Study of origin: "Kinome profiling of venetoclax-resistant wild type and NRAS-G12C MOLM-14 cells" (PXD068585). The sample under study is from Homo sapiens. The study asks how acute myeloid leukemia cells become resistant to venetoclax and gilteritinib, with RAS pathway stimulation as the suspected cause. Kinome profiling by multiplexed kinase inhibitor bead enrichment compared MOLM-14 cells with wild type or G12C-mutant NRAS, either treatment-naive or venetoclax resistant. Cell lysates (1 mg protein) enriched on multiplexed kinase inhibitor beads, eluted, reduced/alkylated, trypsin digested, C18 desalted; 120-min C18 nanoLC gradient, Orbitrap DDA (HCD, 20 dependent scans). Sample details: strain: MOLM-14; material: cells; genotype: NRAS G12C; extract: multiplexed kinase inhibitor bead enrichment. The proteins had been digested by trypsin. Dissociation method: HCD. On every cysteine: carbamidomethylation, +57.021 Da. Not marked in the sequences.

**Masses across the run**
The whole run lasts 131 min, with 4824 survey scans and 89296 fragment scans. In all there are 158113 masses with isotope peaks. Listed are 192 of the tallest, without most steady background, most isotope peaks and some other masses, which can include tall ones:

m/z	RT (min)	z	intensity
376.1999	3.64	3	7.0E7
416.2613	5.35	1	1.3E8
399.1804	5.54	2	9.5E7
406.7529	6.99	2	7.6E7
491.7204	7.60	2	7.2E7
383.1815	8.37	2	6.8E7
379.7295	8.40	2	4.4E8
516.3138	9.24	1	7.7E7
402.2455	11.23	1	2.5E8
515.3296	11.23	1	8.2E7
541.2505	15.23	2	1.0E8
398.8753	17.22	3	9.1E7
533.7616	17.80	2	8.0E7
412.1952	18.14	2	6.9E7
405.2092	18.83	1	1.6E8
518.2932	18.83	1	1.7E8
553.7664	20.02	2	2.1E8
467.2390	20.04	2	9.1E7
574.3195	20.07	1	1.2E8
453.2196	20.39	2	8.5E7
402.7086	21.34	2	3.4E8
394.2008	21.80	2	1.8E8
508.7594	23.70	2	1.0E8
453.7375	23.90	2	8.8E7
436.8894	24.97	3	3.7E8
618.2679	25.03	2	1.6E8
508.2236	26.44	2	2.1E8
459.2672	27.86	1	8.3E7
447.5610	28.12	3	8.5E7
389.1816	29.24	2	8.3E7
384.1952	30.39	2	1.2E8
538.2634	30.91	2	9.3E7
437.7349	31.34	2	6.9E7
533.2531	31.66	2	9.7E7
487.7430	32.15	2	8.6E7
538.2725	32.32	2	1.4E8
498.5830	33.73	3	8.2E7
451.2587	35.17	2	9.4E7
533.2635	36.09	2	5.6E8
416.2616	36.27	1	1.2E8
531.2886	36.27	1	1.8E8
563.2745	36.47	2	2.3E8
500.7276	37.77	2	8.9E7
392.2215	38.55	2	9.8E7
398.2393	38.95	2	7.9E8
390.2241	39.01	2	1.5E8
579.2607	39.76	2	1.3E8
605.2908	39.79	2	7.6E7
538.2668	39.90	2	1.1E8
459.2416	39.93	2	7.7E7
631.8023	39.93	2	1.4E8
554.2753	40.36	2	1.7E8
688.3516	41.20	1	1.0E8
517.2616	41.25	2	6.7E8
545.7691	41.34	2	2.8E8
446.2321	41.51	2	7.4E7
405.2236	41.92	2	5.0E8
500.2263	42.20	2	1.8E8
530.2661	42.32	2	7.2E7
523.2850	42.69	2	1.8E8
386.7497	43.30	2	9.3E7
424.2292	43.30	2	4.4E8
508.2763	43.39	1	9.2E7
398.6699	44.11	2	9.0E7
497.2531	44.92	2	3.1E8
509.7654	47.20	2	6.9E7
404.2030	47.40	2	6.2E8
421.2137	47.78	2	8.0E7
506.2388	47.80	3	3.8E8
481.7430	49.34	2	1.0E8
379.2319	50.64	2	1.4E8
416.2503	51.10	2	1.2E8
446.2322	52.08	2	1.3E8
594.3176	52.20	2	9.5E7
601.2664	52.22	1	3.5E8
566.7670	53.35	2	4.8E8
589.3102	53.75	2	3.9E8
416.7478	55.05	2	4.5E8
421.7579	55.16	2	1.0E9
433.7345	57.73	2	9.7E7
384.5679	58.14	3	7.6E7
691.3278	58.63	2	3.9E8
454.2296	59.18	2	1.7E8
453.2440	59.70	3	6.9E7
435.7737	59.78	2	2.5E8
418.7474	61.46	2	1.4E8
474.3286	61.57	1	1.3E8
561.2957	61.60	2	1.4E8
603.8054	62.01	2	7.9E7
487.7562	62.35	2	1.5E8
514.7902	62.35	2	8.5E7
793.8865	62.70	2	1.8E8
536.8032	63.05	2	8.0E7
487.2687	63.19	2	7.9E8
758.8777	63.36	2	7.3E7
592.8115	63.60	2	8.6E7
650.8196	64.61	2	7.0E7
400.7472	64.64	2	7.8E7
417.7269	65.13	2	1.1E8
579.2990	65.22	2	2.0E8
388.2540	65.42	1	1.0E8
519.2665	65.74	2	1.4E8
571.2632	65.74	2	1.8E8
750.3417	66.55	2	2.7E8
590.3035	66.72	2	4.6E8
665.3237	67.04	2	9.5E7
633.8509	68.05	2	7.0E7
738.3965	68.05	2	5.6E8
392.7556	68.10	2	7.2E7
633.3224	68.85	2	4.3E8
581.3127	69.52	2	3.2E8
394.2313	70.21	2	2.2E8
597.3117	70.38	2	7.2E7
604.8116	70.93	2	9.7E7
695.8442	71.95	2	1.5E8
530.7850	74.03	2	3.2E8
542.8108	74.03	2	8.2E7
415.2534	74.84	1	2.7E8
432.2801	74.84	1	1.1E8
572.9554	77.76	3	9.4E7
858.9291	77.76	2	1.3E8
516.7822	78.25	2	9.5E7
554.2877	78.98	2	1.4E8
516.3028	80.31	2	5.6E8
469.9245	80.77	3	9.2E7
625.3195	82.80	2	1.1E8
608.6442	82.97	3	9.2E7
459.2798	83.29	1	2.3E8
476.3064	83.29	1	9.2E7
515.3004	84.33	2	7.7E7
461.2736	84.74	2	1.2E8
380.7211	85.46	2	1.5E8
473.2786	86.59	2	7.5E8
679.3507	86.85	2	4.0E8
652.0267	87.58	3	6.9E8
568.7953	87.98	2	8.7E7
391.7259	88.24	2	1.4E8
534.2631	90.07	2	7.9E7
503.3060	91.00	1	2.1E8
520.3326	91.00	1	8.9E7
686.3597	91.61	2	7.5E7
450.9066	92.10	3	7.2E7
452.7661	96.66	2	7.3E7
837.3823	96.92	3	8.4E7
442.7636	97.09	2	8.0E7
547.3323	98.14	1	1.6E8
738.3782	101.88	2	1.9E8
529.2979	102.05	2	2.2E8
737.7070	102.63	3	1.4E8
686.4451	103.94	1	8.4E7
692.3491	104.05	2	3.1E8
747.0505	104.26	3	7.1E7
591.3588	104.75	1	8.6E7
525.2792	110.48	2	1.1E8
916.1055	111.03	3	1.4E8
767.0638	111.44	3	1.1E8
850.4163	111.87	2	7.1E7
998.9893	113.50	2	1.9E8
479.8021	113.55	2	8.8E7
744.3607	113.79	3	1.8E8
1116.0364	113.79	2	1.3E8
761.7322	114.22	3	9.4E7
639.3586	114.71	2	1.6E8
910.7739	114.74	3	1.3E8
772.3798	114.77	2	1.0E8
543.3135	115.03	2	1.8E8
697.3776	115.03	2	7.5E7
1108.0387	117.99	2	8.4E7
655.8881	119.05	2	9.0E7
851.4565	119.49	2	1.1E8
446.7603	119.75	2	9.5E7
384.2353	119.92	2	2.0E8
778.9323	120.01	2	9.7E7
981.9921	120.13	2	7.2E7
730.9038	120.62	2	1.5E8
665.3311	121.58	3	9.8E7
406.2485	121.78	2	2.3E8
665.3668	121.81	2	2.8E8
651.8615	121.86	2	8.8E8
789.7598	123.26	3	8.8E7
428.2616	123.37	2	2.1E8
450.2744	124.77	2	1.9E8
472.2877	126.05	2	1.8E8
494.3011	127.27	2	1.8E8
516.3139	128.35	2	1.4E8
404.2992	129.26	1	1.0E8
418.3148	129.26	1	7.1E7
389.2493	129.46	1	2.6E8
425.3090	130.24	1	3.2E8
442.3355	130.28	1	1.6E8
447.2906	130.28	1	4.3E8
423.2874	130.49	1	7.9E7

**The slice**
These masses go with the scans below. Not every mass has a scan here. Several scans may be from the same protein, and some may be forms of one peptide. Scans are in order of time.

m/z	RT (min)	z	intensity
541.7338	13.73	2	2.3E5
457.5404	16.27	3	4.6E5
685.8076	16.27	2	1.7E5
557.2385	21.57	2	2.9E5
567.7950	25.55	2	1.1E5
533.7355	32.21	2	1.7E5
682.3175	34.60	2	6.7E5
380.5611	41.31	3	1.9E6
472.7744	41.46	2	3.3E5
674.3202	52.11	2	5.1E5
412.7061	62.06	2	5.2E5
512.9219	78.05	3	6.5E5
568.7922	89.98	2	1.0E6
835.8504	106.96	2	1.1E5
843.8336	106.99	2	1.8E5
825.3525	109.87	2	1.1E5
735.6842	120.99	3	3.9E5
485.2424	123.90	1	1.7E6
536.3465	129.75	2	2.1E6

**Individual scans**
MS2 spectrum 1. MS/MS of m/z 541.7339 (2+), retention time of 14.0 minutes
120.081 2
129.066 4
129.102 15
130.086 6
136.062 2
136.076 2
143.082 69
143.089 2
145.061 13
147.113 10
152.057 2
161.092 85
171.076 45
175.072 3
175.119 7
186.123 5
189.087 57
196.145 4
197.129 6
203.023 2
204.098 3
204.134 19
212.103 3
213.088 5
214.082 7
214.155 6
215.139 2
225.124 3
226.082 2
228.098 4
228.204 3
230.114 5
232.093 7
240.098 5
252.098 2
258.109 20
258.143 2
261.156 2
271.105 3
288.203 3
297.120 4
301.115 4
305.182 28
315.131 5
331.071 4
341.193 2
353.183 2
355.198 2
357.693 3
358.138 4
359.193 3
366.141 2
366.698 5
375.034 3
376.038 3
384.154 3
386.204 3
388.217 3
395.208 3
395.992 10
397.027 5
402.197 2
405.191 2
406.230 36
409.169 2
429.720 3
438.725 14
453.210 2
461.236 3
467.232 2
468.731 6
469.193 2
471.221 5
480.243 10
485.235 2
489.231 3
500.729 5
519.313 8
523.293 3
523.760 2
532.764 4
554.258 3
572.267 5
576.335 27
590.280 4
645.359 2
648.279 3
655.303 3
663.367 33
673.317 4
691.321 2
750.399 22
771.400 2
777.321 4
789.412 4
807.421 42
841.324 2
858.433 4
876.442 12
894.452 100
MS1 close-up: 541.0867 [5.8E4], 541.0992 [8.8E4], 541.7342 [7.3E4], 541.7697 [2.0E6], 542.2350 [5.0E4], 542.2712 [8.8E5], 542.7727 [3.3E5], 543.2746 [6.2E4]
Peak labels:
y1 +R	175.119
y3 +M(ox)M(ox)	469.193
y6 +ENE	841.324
b4	485.235
y3-CH4SO	405.191
y5-CH4SO	648.279
y6-CH4SO	777.321
b2-NH3	225.124
b3-H2O	353.183
b4-H2O	467.232
a2	214.155
Top hit: QLENEM(ox)M(ox)R
Chance of being right: 90%

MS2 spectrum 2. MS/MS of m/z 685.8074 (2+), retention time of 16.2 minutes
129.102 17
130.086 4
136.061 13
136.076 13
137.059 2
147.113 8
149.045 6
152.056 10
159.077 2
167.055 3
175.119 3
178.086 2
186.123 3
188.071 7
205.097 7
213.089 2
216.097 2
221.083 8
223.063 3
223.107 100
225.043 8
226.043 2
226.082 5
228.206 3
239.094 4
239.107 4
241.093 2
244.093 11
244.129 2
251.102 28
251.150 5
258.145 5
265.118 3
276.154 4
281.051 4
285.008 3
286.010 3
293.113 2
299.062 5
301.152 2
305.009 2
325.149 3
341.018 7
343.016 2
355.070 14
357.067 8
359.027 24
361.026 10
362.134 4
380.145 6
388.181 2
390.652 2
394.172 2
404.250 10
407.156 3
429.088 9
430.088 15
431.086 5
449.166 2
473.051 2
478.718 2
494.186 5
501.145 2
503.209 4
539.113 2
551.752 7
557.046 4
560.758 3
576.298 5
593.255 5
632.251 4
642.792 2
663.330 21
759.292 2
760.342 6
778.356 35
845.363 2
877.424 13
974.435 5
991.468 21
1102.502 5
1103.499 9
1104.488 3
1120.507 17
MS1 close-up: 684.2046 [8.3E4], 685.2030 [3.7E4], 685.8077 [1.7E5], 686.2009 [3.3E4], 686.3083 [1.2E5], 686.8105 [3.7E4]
Peak labels:
y1 +K	147.113
y2 +E	276.154
y3 +K	404.250
y5 +GD	576.298
y6 +S	663.330
y7 +D	778.356
y8 +V	877.424
y9 +N	991.468
y10 +E	1120.507
y10 2+	560.758
b2 +SY	251.102
b3 +E	380.145
b4 +N	494.186
b5 +V	593.255
y1-H2O	129.102
y1-NH3	130.086
y2-H2O	258.145
y7-H2O	760.342
y9-NH3	974.435
y10-H2O	1102.502
y10-H2O 2+	551.752
b3-H2O	362.134
a2	223.107
int EN-CO	216.097
int EN-H2O	226.082
int EN	244.093
int DK	244.129
int YE-CO	265.118
int YE	293.113
int GDK	301.152
int SGDK	388.181
int YEN	407.156
immonium Y	136.076
Top hit: SYENVDSGDKEK
Chance of being right: 99%

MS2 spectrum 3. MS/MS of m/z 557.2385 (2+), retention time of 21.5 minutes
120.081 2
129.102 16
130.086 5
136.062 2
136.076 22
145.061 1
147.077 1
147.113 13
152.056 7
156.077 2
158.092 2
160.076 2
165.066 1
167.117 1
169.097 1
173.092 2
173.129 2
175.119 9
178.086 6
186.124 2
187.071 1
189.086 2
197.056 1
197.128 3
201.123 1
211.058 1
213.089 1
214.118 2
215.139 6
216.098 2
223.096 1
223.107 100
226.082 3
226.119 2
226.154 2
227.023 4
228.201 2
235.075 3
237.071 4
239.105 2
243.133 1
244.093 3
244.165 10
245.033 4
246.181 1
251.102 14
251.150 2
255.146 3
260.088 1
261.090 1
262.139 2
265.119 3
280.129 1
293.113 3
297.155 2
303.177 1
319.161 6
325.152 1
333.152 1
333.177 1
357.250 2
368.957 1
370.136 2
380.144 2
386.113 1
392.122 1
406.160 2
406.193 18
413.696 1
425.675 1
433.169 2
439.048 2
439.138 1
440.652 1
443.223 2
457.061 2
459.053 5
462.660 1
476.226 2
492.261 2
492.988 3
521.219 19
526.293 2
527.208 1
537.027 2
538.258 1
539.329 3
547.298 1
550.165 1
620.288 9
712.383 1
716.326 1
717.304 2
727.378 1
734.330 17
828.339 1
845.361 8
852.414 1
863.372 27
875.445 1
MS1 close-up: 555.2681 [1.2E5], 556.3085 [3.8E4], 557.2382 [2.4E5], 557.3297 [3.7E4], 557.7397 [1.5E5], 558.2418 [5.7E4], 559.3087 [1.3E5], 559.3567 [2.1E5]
Against scan 2, the neutral mass is about 257.14 Da lighter. Recurring here: that scan's b2, b3 and y1. Moved by the same mass: that scan's y5 to 319.161 (y3 here), y6 to 406.193 (y4 here), y7 to 521.219 (y5 here), y8 to 620.288 (y6 here), y9 to 734.330 (y7 here).
Peak labels:
y1 +K	147.113
y2 +D	262.139
y3 +G	319.161
y4 +S	406.193
y5 +D	521.219
y6 +V	620.288
y7 +N	734.330
y8 +E	863.372
b2 +SY	251.102
b3 +E	380.144
y1-H2O	129.102
y1-NH3	130.086
y7-H2O	716.326
y7-NH3	717.304
y8-H2O	845.361
a2	223.107
int SG	145.061
int NV-CO	186.124
int NV	214.118
int EN-CO	216.098
int EN-H2O	226.082
int EN	244.093
int DSG	260.088
int YE-CO	265.119
int YE	293.113
immonium Y	136.076
Top hit: SYENVDSGDK
Chance of being right: 99%

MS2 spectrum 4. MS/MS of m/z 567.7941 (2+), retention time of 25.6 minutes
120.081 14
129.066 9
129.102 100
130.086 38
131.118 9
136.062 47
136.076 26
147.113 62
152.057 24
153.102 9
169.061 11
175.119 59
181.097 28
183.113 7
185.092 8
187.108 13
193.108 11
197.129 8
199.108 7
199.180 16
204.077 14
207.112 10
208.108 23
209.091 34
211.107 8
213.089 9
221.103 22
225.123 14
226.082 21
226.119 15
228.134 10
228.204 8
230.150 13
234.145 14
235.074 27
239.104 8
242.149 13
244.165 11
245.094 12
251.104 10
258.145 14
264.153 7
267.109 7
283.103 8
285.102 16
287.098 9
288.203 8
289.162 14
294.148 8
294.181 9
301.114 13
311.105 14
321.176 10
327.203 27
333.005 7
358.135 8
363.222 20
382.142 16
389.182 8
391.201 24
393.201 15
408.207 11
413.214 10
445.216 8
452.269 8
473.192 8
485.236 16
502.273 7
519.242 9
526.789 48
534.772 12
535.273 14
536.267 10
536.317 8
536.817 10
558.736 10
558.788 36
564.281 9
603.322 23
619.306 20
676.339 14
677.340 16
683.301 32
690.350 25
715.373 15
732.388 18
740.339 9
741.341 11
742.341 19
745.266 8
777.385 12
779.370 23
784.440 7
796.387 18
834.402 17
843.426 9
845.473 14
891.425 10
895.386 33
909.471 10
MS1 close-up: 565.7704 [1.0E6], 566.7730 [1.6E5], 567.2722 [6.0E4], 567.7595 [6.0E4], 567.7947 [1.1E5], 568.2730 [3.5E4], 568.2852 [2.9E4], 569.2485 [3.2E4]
Peak labels:
y1 +K	147.113
y2 +S	234.145
y3 +S	321.176
y4 +S	408.207
y5 +Q	536.267
y6 +M(ox)	683.301
y7 +I	796.387
y8 +I	909.471
b2 +QP	226.119
y1-H2O	129.102
y1-NH3	130.086
y5-NH3	519.242
y6-CH4SO	619.306
y7-CH4SO	732.388
y8-CH4SO	845.473
b2-H2O	208.108
b2-NH3	209.091
p-H2O 2+	558.788
int IM(ox)Q	389.182
Top hit: QPIIM(ox)QSSSK
Chance of being right: 99%

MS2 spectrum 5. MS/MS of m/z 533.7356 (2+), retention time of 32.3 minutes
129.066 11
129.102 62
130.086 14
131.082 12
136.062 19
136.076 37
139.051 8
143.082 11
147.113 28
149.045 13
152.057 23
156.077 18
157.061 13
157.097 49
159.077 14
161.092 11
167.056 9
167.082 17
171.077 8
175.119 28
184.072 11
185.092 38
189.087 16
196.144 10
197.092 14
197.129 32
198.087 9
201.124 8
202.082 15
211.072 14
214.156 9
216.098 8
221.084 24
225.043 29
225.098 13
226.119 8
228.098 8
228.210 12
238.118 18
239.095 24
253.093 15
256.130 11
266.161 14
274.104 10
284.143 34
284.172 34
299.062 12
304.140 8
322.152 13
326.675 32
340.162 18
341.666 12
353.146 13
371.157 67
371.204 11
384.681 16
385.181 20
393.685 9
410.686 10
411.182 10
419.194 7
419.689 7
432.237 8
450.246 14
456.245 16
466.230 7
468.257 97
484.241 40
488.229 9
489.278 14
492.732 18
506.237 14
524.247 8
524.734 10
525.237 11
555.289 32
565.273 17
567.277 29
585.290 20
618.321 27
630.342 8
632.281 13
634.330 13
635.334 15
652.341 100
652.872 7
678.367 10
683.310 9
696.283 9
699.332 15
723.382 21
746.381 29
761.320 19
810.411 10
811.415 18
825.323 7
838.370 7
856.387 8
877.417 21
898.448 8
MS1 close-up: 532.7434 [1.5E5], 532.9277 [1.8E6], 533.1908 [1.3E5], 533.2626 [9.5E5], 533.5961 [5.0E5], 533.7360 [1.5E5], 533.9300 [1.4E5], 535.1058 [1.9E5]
Peak labels:
y1 +R	175.119
y2 +M(ox)	322.152
y5 +NEM	696.283
y6 +E	825.323
y5-CH4SO	632.281
y6-CH4SO	761.320
a2	214.156
p-H2O 2+	524.734
p-H2O 2+ 13C	525.237
Top hit: QLENEMM(ox)R
Chance of being right: 65%
Alternatives: QLENEM(ox)MR (prob. 20%)
Positional isomers that this scan does not fully resolve.
Likely co-fragmented peptide: STMQELNSR, charge 2, m/z 533.25; its peaks: b2 189.087, y4 489.278, y5 618.321, y6 746.381, y7 877.417

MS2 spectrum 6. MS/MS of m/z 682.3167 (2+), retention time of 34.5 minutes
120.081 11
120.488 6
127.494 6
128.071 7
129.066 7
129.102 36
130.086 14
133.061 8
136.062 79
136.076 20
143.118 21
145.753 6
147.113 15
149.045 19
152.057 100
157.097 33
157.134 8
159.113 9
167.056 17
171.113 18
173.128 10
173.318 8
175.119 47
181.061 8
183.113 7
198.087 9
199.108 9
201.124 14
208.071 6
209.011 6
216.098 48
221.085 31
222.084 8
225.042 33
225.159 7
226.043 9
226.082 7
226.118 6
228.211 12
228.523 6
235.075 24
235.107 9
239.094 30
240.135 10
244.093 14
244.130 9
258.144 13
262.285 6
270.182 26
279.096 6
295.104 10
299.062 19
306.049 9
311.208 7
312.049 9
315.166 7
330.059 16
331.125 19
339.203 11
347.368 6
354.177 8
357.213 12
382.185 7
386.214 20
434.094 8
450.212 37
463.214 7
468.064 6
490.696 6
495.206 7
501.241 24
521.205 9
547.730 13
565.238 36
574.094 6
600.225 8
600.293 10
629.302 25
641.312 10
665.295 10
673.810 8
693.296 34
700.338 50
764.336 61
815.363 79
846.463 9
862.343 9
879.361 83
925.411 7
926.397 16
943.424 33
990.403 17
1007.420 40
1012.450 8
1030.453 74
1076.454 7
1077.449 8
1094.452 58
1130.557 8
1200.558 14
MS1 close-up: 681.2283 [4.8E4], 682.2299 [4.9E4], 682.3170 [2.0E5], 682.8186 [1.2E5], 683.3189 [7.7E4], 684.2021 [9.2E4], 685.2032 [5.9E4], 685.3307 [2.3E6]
Peak labels:
y1 +R	175.119
y3 +QM(ox)	450.212
y4 +D	565.238
y5 +Q	693.296
y6 +A	764.336
y7 +D	879.361
y8 +Q	1007.420
y9 +S	1094.452
y9 2+	547.730
b2 +VG	157.097
b3 +L	270.182
b4 +S	357.213
b6 +QD	600.293
y3-CH4SO	386.214
y4-CH4SO	501.241
y5-CH4SO	629.302
y6-CH4SO	700.338
y7-CH4SO	815.363
y7-NH3	862.343
y8-CH4SO	943.424
y8-NH3	990.403
y8-H2O 2+	495.206
y9-CH4SO	1030.453
y11-CH4SO	1200.558
b4-H2O	339.203
a2	129.102
p-NH3 2+	673.810
int GLS-H2O	240.135
int GLS	258.144
int SQD	331.125
Top hit: VGLSQDAQDQM(ox)R
Chance of being right: 99%

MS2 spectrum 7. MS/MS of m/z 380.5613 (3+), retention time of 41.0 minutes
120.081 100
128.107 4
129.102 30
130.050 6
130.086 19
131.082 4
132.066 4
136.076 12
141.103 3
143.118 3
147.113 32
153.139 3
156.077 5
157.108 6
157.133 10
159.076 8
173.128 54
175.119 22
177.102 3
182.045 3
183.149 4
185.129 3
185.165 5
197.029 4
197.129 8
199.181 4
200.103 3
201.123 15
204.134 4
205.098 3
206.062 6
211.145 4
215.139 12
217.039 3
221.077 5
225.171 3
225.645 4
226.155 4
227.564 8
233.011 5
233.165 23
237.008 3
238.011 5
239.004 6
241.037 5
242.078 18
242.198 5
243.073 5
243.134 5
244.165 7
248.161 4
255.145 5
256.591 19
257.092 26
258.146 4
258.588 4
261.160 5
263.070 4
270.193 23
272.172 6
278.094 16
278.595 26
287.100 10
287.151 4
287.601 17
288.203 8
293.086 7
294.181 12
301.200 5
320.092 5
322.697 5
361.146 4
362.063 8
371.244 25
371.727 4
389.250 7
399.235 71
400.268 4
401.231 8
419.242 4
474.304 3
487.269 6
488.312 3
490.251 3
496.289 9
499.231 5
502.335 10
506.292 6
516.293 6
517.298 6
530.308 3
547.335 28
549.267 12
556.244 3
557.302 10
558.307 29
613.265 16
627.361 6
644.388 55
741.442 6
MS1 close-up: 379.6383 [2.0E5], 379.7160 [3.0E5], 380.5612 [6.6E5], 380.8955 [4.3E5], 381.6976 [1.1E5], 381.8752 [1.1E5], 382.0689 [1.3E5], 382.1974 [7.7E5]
Peak labels:
y1 +K	147.113
y2 +P	244.165
y3 +R	400.268
y4 +F	547.335
y5 +P	644.388
y5 2+	322.697
y6 +P	741.442
b2 +RL	270.193
b3 +E	399.235
b4 +P	496.289
y1-H2O	129.102
y1-NH3	130.086
y2-H2O	226.155
y4-NH3	530.308
y5-NH3	627.361
a2	242.198
a3	371.244
int PFR	401.231
immonium F	120.081
Top hit: RLEPPFRPK
Chance of being right: 99%

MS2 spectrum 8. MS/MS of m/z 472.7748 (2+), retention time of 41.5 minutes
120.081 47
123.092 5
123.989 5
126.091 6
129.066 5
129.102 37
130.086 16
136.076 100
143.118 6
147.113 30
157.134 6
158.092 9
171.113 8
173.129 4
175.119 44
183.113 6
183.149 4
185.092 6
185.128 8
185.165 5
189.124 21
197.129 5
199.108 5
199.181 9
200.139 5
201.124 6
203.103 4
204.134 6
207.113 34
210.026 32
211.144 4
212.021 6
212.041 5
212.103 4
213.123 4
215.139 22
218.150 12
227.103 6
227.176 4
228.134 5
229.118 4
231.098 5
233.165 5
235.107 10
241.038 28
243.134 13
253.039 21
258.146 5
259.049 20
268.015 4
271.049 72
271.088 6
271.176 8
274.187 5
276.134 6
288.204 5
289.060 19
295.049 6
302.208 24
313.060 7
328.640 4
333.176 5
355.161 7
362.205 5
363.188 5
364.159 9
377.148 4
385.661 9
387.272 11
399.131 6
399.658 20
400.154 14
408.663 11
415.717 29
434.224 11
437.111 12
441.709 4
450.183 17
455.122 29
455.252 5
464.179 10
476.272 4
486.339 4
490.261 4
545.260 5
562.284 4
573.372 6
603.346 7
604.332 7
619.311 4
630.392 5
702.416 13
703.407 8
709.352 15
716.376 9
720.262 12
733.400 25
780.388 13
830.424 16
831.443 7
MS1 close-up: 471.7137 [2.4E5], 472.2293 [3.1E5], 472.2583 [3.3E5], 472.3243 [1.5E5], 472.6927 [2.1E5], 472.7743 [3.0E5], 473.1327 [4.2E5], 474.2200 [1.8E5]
Peak labels:
y1 +K	147.113
y3 +SQ	362.205
y4 +Q	490.261
y5 +L	603.346
y6 +V	702.416
b2 +LE	243.134
y1-H2O	129.102
y1-NH3	130.086
y2-NH3	258.146
a2	215.139
Top hit: LEVLQSQK
Chance of being right: 90%

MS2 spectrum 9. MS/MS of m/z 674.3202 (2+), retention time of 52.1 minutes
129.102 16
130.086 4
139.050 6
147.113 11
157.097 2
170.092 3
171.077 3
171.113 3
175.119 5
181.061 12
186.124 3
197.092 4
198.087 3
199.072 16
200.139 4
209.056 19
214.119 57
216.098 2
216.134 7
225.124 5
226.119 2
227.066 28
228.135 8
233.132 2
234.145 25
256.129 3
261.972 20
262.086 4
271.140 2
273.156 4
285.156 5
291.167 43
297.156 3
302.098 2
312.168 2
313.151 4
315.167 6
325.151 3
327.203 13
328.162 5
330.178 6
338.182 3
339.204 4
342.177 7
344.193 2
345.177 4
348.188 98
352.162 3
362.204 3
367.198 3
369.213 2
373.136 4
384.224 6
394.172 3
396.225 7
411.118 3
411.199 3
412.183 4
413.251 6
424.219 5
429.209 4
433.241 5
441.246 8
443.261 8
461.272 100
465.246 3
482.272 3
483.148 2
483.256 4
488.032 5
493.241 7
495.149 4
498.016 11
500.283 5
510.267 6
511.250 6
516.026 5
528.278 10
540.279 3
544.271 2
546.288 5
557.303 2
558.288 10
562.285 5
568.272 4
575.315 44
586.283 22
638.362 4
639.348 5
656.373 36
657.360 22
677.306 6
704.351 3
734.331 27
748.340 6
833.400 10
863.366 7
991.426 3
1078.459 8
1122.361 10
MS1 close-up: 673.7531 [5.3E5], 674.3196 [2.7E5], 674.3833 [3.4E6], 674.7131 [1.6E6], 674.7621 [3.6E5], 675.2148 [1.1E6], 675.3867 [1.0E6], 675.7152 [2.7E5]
Compared with scan 6, this peptide measures about 15.99 Da lighter. Recurring here: that scan's b2 and y1. Shifted by that mass: scan 6's y5 to 677.306, y6 to 748.340, y7 to 863.366, y8 to 991.426, y9 to 1078.459.
Peak labels:
y1 +R	175.119
y5	677.306
y6 +A	748.340
y7 +D	863.366
y8 +Q	991.426
y9 +S	1078.459
b2 +VG	157.097
b4-H2O	339.204
a2	129.102
Top hit: VGLSQDAQDQMR
Chance of being right: 90%

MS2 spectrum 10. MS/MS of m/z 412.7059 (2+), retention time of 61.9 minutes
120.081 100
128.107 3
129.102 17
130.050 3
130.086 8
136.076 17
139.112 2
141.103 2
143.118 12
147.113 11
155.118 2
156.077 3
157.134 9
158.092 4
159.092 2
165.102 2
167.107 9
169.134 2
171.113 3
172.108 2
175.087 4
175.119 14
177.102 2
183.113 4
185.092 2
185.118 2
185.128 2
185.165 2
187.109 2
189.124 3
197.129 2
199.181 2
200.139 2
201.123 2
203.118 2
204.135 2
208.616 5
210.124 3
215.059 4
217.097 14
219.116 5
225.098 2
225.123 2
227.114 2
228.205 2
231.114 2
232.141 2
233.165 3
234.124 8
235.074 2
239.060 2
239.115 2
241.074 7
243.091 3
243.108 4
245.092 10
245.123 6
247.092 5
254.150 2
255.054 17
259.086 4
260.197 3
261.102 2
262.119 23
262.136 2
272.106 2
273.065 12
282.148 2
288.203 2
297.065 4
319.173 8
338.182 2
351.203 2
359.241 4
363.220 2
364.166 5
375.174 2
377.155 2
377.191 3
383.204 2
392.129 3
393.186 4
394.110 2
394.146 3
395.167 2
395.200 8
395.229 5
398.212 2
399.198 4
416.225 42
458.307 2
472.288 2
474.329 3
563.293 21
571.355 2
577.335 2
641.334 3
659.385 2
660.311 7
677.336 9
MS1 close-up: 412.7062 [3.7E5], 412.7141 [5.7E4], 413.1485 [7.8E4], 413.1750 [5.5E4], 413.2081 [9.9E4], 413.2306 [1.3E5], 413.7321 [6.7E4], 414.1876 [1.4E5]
Peak labels:
y1 +R	175.119
y2 +G	232.141
y3 +S	319.173
y4 +P	416.225
y4 2+	208.616
y5 +F	563.293
y5 2+	282.148
y6 +N	677.336
b2 +FN	262.119
y1-NH3	158.092
y4-H2O	398.212
y4-NH3	399.198
y6-NH3	660.311
b2-NH3	245.092
a2	234.124
int PS	185.092
immonium F	120.081
Top hit: FNFPSGR
Chance of being right: 99%

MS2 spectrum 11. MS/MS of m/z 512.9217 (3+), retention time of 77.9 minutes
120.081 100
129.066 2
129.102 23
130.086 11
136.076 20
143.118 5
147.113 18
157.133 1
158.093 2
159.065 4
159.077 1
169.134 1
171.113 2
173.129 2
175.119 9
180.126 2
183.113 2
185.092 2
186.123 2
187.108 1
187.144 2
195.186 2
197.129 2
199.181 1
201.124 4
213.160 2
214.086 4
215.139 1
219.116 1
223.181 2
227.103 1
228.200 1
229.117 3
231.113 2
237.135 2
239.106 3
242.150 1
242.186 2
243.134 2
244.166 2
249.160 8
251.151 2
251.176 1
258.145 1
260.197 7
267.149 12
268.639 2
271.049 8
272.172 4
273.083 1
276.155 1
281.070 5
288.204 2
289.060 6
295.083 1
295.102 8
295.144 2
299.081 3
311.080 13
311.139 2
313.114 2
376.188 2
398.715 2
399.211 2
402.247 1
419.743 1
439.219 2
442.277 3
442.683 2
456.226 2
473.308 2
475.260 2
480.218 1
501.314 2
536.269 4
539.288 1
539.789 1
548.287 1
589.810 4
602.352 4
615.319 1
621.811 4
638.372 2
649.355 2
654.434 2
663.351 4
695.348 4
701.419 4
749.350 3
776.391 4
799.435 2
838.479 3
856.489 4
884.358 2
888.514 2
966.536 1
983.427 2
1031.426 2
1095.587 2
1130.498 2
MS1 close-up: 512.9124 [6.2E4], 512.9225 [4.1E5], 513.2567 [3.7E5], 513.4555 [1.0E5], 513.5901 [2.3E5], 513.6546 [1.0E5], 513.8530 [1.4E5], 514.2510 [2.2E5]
Peak labels:
y1 +K	147.113
y2 +L	260.197
y4 +NV	473.308
y5 +E	602.352
y6 +V	701.419
y7 +H	838.479
y7 2+	419.743
y8 +Q	966.536
y9 +E	1095.587
y10 2+ +M(ox)	621.811
y11 2+ +F	695.348
b2 +FF	295.144
y1-H2O	129.102
y1-NH3	130.086
y2-H2O	242.186
y8-NH3 2+	475.260
y9-H2O 2+	539.288
y10-CH4SO 2+	589.810
y11-CH4SO 2+	663.351
a2	267.149
int VE-CO	201.124
int VL	213.160
int VE	229.117
int HV	237.135
int HVEN	480.218
immonium F	120.081
y9-H2O 2+ 13C	539.789
Top hit: FFM(ox)EQHVENVLK
Chance of being right: 95%

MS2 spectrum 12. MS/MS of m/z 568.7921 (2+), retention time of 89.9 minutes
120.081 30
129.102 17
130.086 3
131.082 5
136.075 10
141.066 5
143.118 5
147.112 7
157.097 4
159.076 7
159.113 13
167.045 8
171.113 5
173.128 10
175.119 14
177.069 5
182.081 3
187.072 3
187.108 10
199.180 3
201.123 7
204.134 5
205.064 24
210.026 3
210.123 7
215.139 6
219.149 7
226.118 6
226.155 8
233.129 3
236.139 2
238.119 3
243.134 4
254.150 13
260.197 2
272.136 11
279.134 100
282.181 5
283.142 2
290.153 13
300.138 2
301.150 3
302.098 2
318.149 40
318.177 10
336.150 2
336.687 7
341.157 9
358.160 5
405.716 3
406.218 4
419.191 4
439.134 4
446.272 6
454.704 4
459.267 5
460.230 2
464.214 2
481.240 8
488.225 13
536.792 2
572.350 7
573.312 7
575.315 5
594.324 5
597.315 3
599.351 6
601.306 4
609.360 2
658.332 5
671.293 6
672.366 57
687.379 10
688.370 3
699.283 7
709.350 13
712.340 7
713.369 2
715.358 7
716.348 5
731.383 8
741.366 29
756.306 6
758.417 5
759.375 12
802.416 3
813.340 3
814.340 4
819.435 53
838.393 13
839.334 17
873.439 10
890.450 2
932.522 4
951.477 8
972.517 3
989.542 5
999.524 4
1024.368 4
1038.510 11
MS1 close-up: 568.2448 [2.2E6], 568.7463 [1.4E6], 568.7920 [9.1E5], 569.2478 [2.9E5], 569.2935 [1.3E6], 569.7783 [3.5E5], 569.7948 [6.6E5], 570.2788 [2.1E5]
Peak labels:
y1 +R	175.119
y4 +SLA	446.272
y5 +E	575.315
y6 +P	672.366
y6 2+	336.687
y7 +F	819.435
y8 +I	932.522
y9 +G	989.542
b2 +M(ox)G	205.064
b3 +I	318.149
y7-NH3	802.416
y9-NH3	972.517
b2-CH4SO	141.066
b3-CH4SO	254.150
b3-H2O	300.138
a2	177.069
a3	290.153
p-CH4SO 2+	536.792
immonium F	120.081
Top hit: M(ox)GIFPESLAR
Chance of being right: 99%

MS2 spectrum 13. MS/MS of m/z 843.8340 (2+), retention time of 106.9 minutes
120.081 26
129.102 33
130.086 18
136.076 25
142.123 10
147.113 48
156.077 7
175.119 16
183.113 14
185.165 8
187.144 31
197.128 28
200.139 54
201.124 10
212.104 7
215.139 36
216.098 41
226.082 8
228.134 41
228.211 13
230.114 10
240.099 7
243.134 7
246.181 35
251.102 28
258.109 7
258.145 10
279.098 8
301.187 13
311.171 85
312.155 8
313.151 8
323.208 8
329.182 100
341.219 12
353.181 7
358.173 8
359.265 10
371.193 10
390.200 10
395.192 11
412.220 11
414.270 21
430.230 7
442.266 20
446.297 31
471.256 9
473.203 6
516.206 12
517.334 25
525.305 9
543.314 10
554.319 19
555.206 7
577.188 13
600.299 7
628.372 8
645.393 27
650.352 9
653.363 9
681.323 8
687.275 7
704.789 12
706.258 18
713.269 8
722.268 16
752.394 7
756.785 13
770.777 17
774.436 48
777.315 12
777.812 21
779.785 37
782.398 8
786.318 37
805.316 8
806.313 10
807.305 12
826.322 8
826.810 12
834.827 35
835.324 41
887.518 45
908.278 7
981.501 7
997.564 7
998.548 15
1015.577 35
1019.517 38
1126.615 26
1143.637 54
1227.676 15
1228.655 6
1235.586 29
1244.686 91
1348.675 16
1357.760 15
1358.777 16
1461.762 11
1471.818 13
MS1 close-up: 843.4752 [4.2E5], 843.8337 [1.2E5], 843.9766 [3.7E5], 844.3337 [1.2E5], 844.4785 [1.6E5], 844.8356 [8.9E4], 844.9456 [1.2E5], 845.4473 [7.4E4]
Peak labels:
y1 +K	147.113
y3 +NE	390.200
y5 +FL	650.352
y11 2+	704.789
y12 2+ +Y	786.318
b2 +DY	279.098
b7	908.278
y1-H2O	129.102
y1-NH3	130.086
y2-H2O	258.145
y12-H2O 2+	777.315
y12-NH3 2+	777.812
a2	251.102
p-H2O 2+	834.827
p-NH3 2+	835.324
immonium F	120.081
immonium Y	136.076
Top hit: DYSNFDQEFLNEK, carrying a calcium ion in place of two protons (+37.947 Da) at an undetermined site
Chance of being right: 60%

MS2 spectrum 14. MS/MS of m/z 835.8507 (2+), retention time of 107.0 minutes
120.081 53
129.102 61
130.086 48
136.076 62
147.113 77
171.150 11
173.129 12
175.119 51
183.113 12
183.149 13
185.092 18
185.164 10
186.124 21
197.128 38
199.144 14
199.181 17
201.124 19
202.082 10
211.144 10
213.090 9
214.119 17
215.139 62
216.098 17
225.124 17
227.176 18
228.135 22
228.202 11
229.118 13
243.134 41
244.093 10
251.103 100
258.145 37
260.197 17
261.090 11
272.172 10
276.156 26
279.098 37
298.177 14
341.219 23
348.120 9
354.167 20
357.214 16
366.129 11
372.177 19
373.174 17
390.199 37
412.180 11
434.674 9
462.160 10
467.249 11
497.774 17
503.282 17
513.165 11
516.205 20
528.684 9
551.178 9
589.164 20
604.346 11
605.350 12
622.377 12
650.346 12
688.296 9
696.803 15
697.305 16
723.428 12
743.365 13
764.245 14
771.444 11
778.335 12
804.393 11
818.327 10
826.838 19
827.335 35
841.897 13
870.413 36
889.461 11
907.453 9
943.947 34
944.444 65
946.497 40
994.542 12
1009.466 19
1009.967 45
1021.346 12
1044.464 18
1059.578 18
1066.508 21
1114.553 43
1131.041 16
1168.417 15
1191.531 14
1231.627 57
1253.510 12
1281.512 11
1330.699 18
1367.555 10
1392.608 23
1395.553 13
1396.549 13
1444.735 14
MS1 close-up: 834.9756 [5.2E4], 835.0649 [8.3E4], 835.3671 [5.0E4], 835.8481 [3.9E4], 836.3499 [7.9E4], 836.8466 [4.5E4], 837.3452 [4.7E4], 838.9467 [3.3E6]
Peak labels:
y1 +K	147.113
y2 +E	276.156
y3 +N	390.199
y4 +L	503.282
y5 +F	650.346
y7 +QE	907.453
y8 +D(na)	1044.464
y9 +F	1191.531
y11 +SN	1392.608
y11 2+	696.803
y12 2+ +Y	778.335
b2 +DY	279.098
b3 +S	366.129
b6 +NFD(na)	764.245
b8 +QE	1021.346
b9 +F	1168.417
b10 +L	1281.512
b11 +N	1395.553
y1-H2O	129.102
y1-NH3	130.086
y2-H2O	258.145
y3-NH3	373.174
y11-NH3 2+	688.296
b2-H2O	261.090
b3-H2O	348.120
b4-H2O	462.160
a2	251.103
a10	1253.510
a11	1367.555
p-H2O 2+	826.838
p-NH3 2+	827.335
immonium F	120.081
immonium Y	136.076
y11 2+ 13C	697.305
b11 13C	1396.549
Top hit: DYSNFDQEFLNEK with a sodium ion in place of a proton (+21.982 Da); the site is not settled
Chance of being right: 90%

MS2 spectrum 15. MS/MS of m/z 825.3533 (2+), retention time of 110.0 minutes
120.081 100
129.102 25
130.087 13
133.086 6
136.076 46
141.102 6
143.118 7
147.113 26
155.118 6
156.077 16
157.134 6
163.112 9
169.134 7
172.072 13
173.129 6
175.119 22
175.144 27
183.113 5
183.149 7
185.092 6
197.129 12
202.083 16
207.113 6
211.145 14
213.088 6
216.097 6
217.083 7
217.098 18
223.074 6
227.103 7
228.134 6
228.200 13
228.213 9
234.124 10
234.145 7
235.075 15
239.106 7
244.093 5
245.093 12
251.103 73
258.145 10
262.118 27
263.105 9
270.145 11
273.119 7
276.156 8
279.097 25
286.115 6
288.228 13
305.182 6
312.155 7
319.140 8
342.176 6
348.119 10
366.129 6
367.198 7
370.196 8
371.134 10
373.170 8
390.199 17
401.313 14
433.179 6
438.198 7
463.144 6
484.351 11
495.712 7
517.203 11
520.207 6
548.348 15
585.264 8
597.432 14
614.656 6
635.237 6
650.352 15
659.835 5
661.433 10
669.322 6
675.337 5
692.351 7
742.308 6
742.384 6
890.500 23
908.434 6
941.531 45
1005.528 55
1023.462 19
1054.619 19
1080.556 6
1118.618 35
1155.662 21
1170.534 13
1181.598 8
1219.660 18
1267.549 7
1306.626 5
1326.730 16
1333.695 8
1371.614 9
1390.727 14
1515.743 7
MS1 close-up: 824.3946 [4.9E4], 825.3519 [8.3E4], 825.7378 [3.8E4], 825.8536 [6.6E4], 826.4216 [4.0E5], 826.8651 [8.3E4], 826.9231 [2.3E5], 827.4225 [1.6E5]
Compared with scan 14, this peptide measures about 20.99 Da lighter. Shared peaks include that scan's b2, b3, y1, y2, y3 and y5. Shifted by that mass: that scan's y8 to 1023.462, y9 to 1170.534, y11 to 1371.614.
Peak labels:
y1 +K	147.113
y2 +E	276.156
y3 +N	390.199
y5 +FL	650.352
y7 +Q(deam)E	908.434
y8 +D	1023.462
y9 +F	1170.534
y11 +SN	1371.614
b2 +DY	279.097
b3 +S	366.129
y1-H2O	129.102
y1-NH3	130.087
y2-H2O	258.145
y3-NH3	373.170
y10-NH3	1267.549
b3-H2O	348.119
b4-NH3	463.144
a2	251.103
immonium F	120.081
immonium Y	136.076
Top hit: DYSNFDQ(deam)EFLNEK
Chance of being right: 98%

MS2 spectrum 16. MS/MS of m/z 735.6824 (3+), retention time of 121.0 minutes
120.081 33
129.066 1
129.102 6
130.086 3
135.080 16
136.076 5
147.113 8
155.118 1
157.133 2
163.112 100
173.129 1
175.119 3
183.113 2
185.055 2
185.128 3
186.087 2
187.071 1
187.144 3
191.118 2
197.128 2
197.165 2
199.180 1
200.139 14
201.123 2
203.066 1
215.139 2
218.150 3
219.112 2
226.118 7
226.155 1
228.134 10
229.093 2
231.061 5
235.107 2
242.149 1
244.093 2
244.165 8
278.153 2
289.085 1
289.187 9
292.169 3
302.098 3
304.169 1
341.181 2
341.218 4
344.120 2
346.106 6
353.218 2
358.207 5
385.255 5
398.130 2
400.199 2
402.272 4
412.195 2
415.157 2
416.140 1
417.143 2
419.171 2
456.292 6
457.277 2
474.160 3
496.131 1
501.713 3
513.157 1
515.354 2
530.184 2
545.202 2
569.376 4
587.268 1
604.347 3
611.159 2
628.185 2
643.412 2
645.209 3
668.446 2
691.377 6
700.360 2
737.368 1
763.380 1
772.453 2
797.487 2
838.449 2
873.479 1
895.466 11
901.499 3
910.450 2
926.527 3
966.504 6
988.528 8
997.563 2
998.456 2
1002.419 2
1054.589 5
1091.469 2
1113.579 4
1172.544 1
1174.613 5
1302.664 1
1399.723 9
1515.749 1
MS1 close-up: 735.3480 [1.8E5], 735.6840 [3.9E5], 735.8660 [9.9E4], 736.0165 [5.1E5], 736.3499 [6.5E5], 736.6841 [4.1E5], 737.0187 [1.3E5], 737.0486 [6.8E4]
Peak labels:
y1 +K	147.113
y2 +P	244.165
y3 +N	358.207
y4 +V	457.277
y5 +F	604.347
y6 +S	691.377
y7 +F	838.449
y8 +G	895.466
y9 +A	966.504
y10 +F	1113.579
y13 2+ +QSA	700.360
b2 +NL	228.134
b3 +I	341.218
b10	1091.469
y1-H2O	129.102
y1-NH3	130.086
y2-H2O	226.155
y3-NH3	341.181
b9-H2O	1002.419
a2	200.139
immonium F	120.081
Top hit: NLIDSM(ox)DQSAFAGFSFVNPK selected as M+1
Chance of being right: 99%

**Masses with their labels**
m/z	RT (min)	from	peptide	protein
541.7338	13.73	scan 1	QLENEM(ox)M(ox)R	LATS1
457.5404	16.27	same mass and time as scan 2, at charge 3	SYENVDSGDKEK	LATS1
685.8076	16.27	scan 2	SYENVDSGDKEK	LATS1
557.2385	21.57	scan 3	SYENVDSGDK	LATS1
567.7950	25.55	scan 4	QPIIM(ox)QSSSK	LATS1
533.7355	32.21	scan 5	QLENEMM(ox)R (site uncertain)	LATS1
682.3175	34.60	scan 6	VGLSQDAQDQM(ox)R	LATS1
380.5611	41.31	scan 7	RLEPPFRPK	PRKCD
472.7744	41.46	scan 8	LEVLQSQK	PTPN6
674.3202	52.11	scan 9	VGLSQDAQDQMR	LATS1
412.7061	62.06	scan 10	FNFPSGR	LATS1
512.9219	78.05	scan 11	FFM(ox)EQHVENVLK	LATS1 (or a close relative)
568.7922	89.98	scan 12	M(ox)GIFPESLAR	LATS1
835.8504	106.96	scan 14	DYSNFDQEFLNEK with a sodium ion in place of a proton (+21.982 Da); the site is not settled	PRKCD
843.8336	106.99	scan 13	DYSNFDQEFLNEK and a calcium ion in place of two protons (+37.947 Da), position not fixed by the fragments (uncertain)	PRKCD, if the peptide is right
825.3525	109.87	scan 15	DYSNFDQ(deam)EFLNEK	PRKCD
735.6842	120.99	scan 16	NLIDSM(ox)DQSAFAGFSFVNPK selected as M+1	PRKCD
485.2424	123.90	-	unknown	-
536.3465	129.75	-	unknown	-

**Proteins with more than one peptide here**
- Scans 1, 2, 3, 4, 5, 6, 9, 10, 11 and 12: 8 peptides of Serine/threonine-protein kinase LATS1 (LATS1, O95835). These scans cover residues 328-344, 596-607, 641-652, 663-682 and 797-806 of its 1130 residues. 1 of the peptides could also come from a close relative.
- Scans 7, 14, 15 and 16: 3 peptides of Protein kinase C delta type (PRKCD, Q05655). These scans cover residues 615-623, 629-641 and 650-669 of its 676 residues. Scan 13 may belong here too.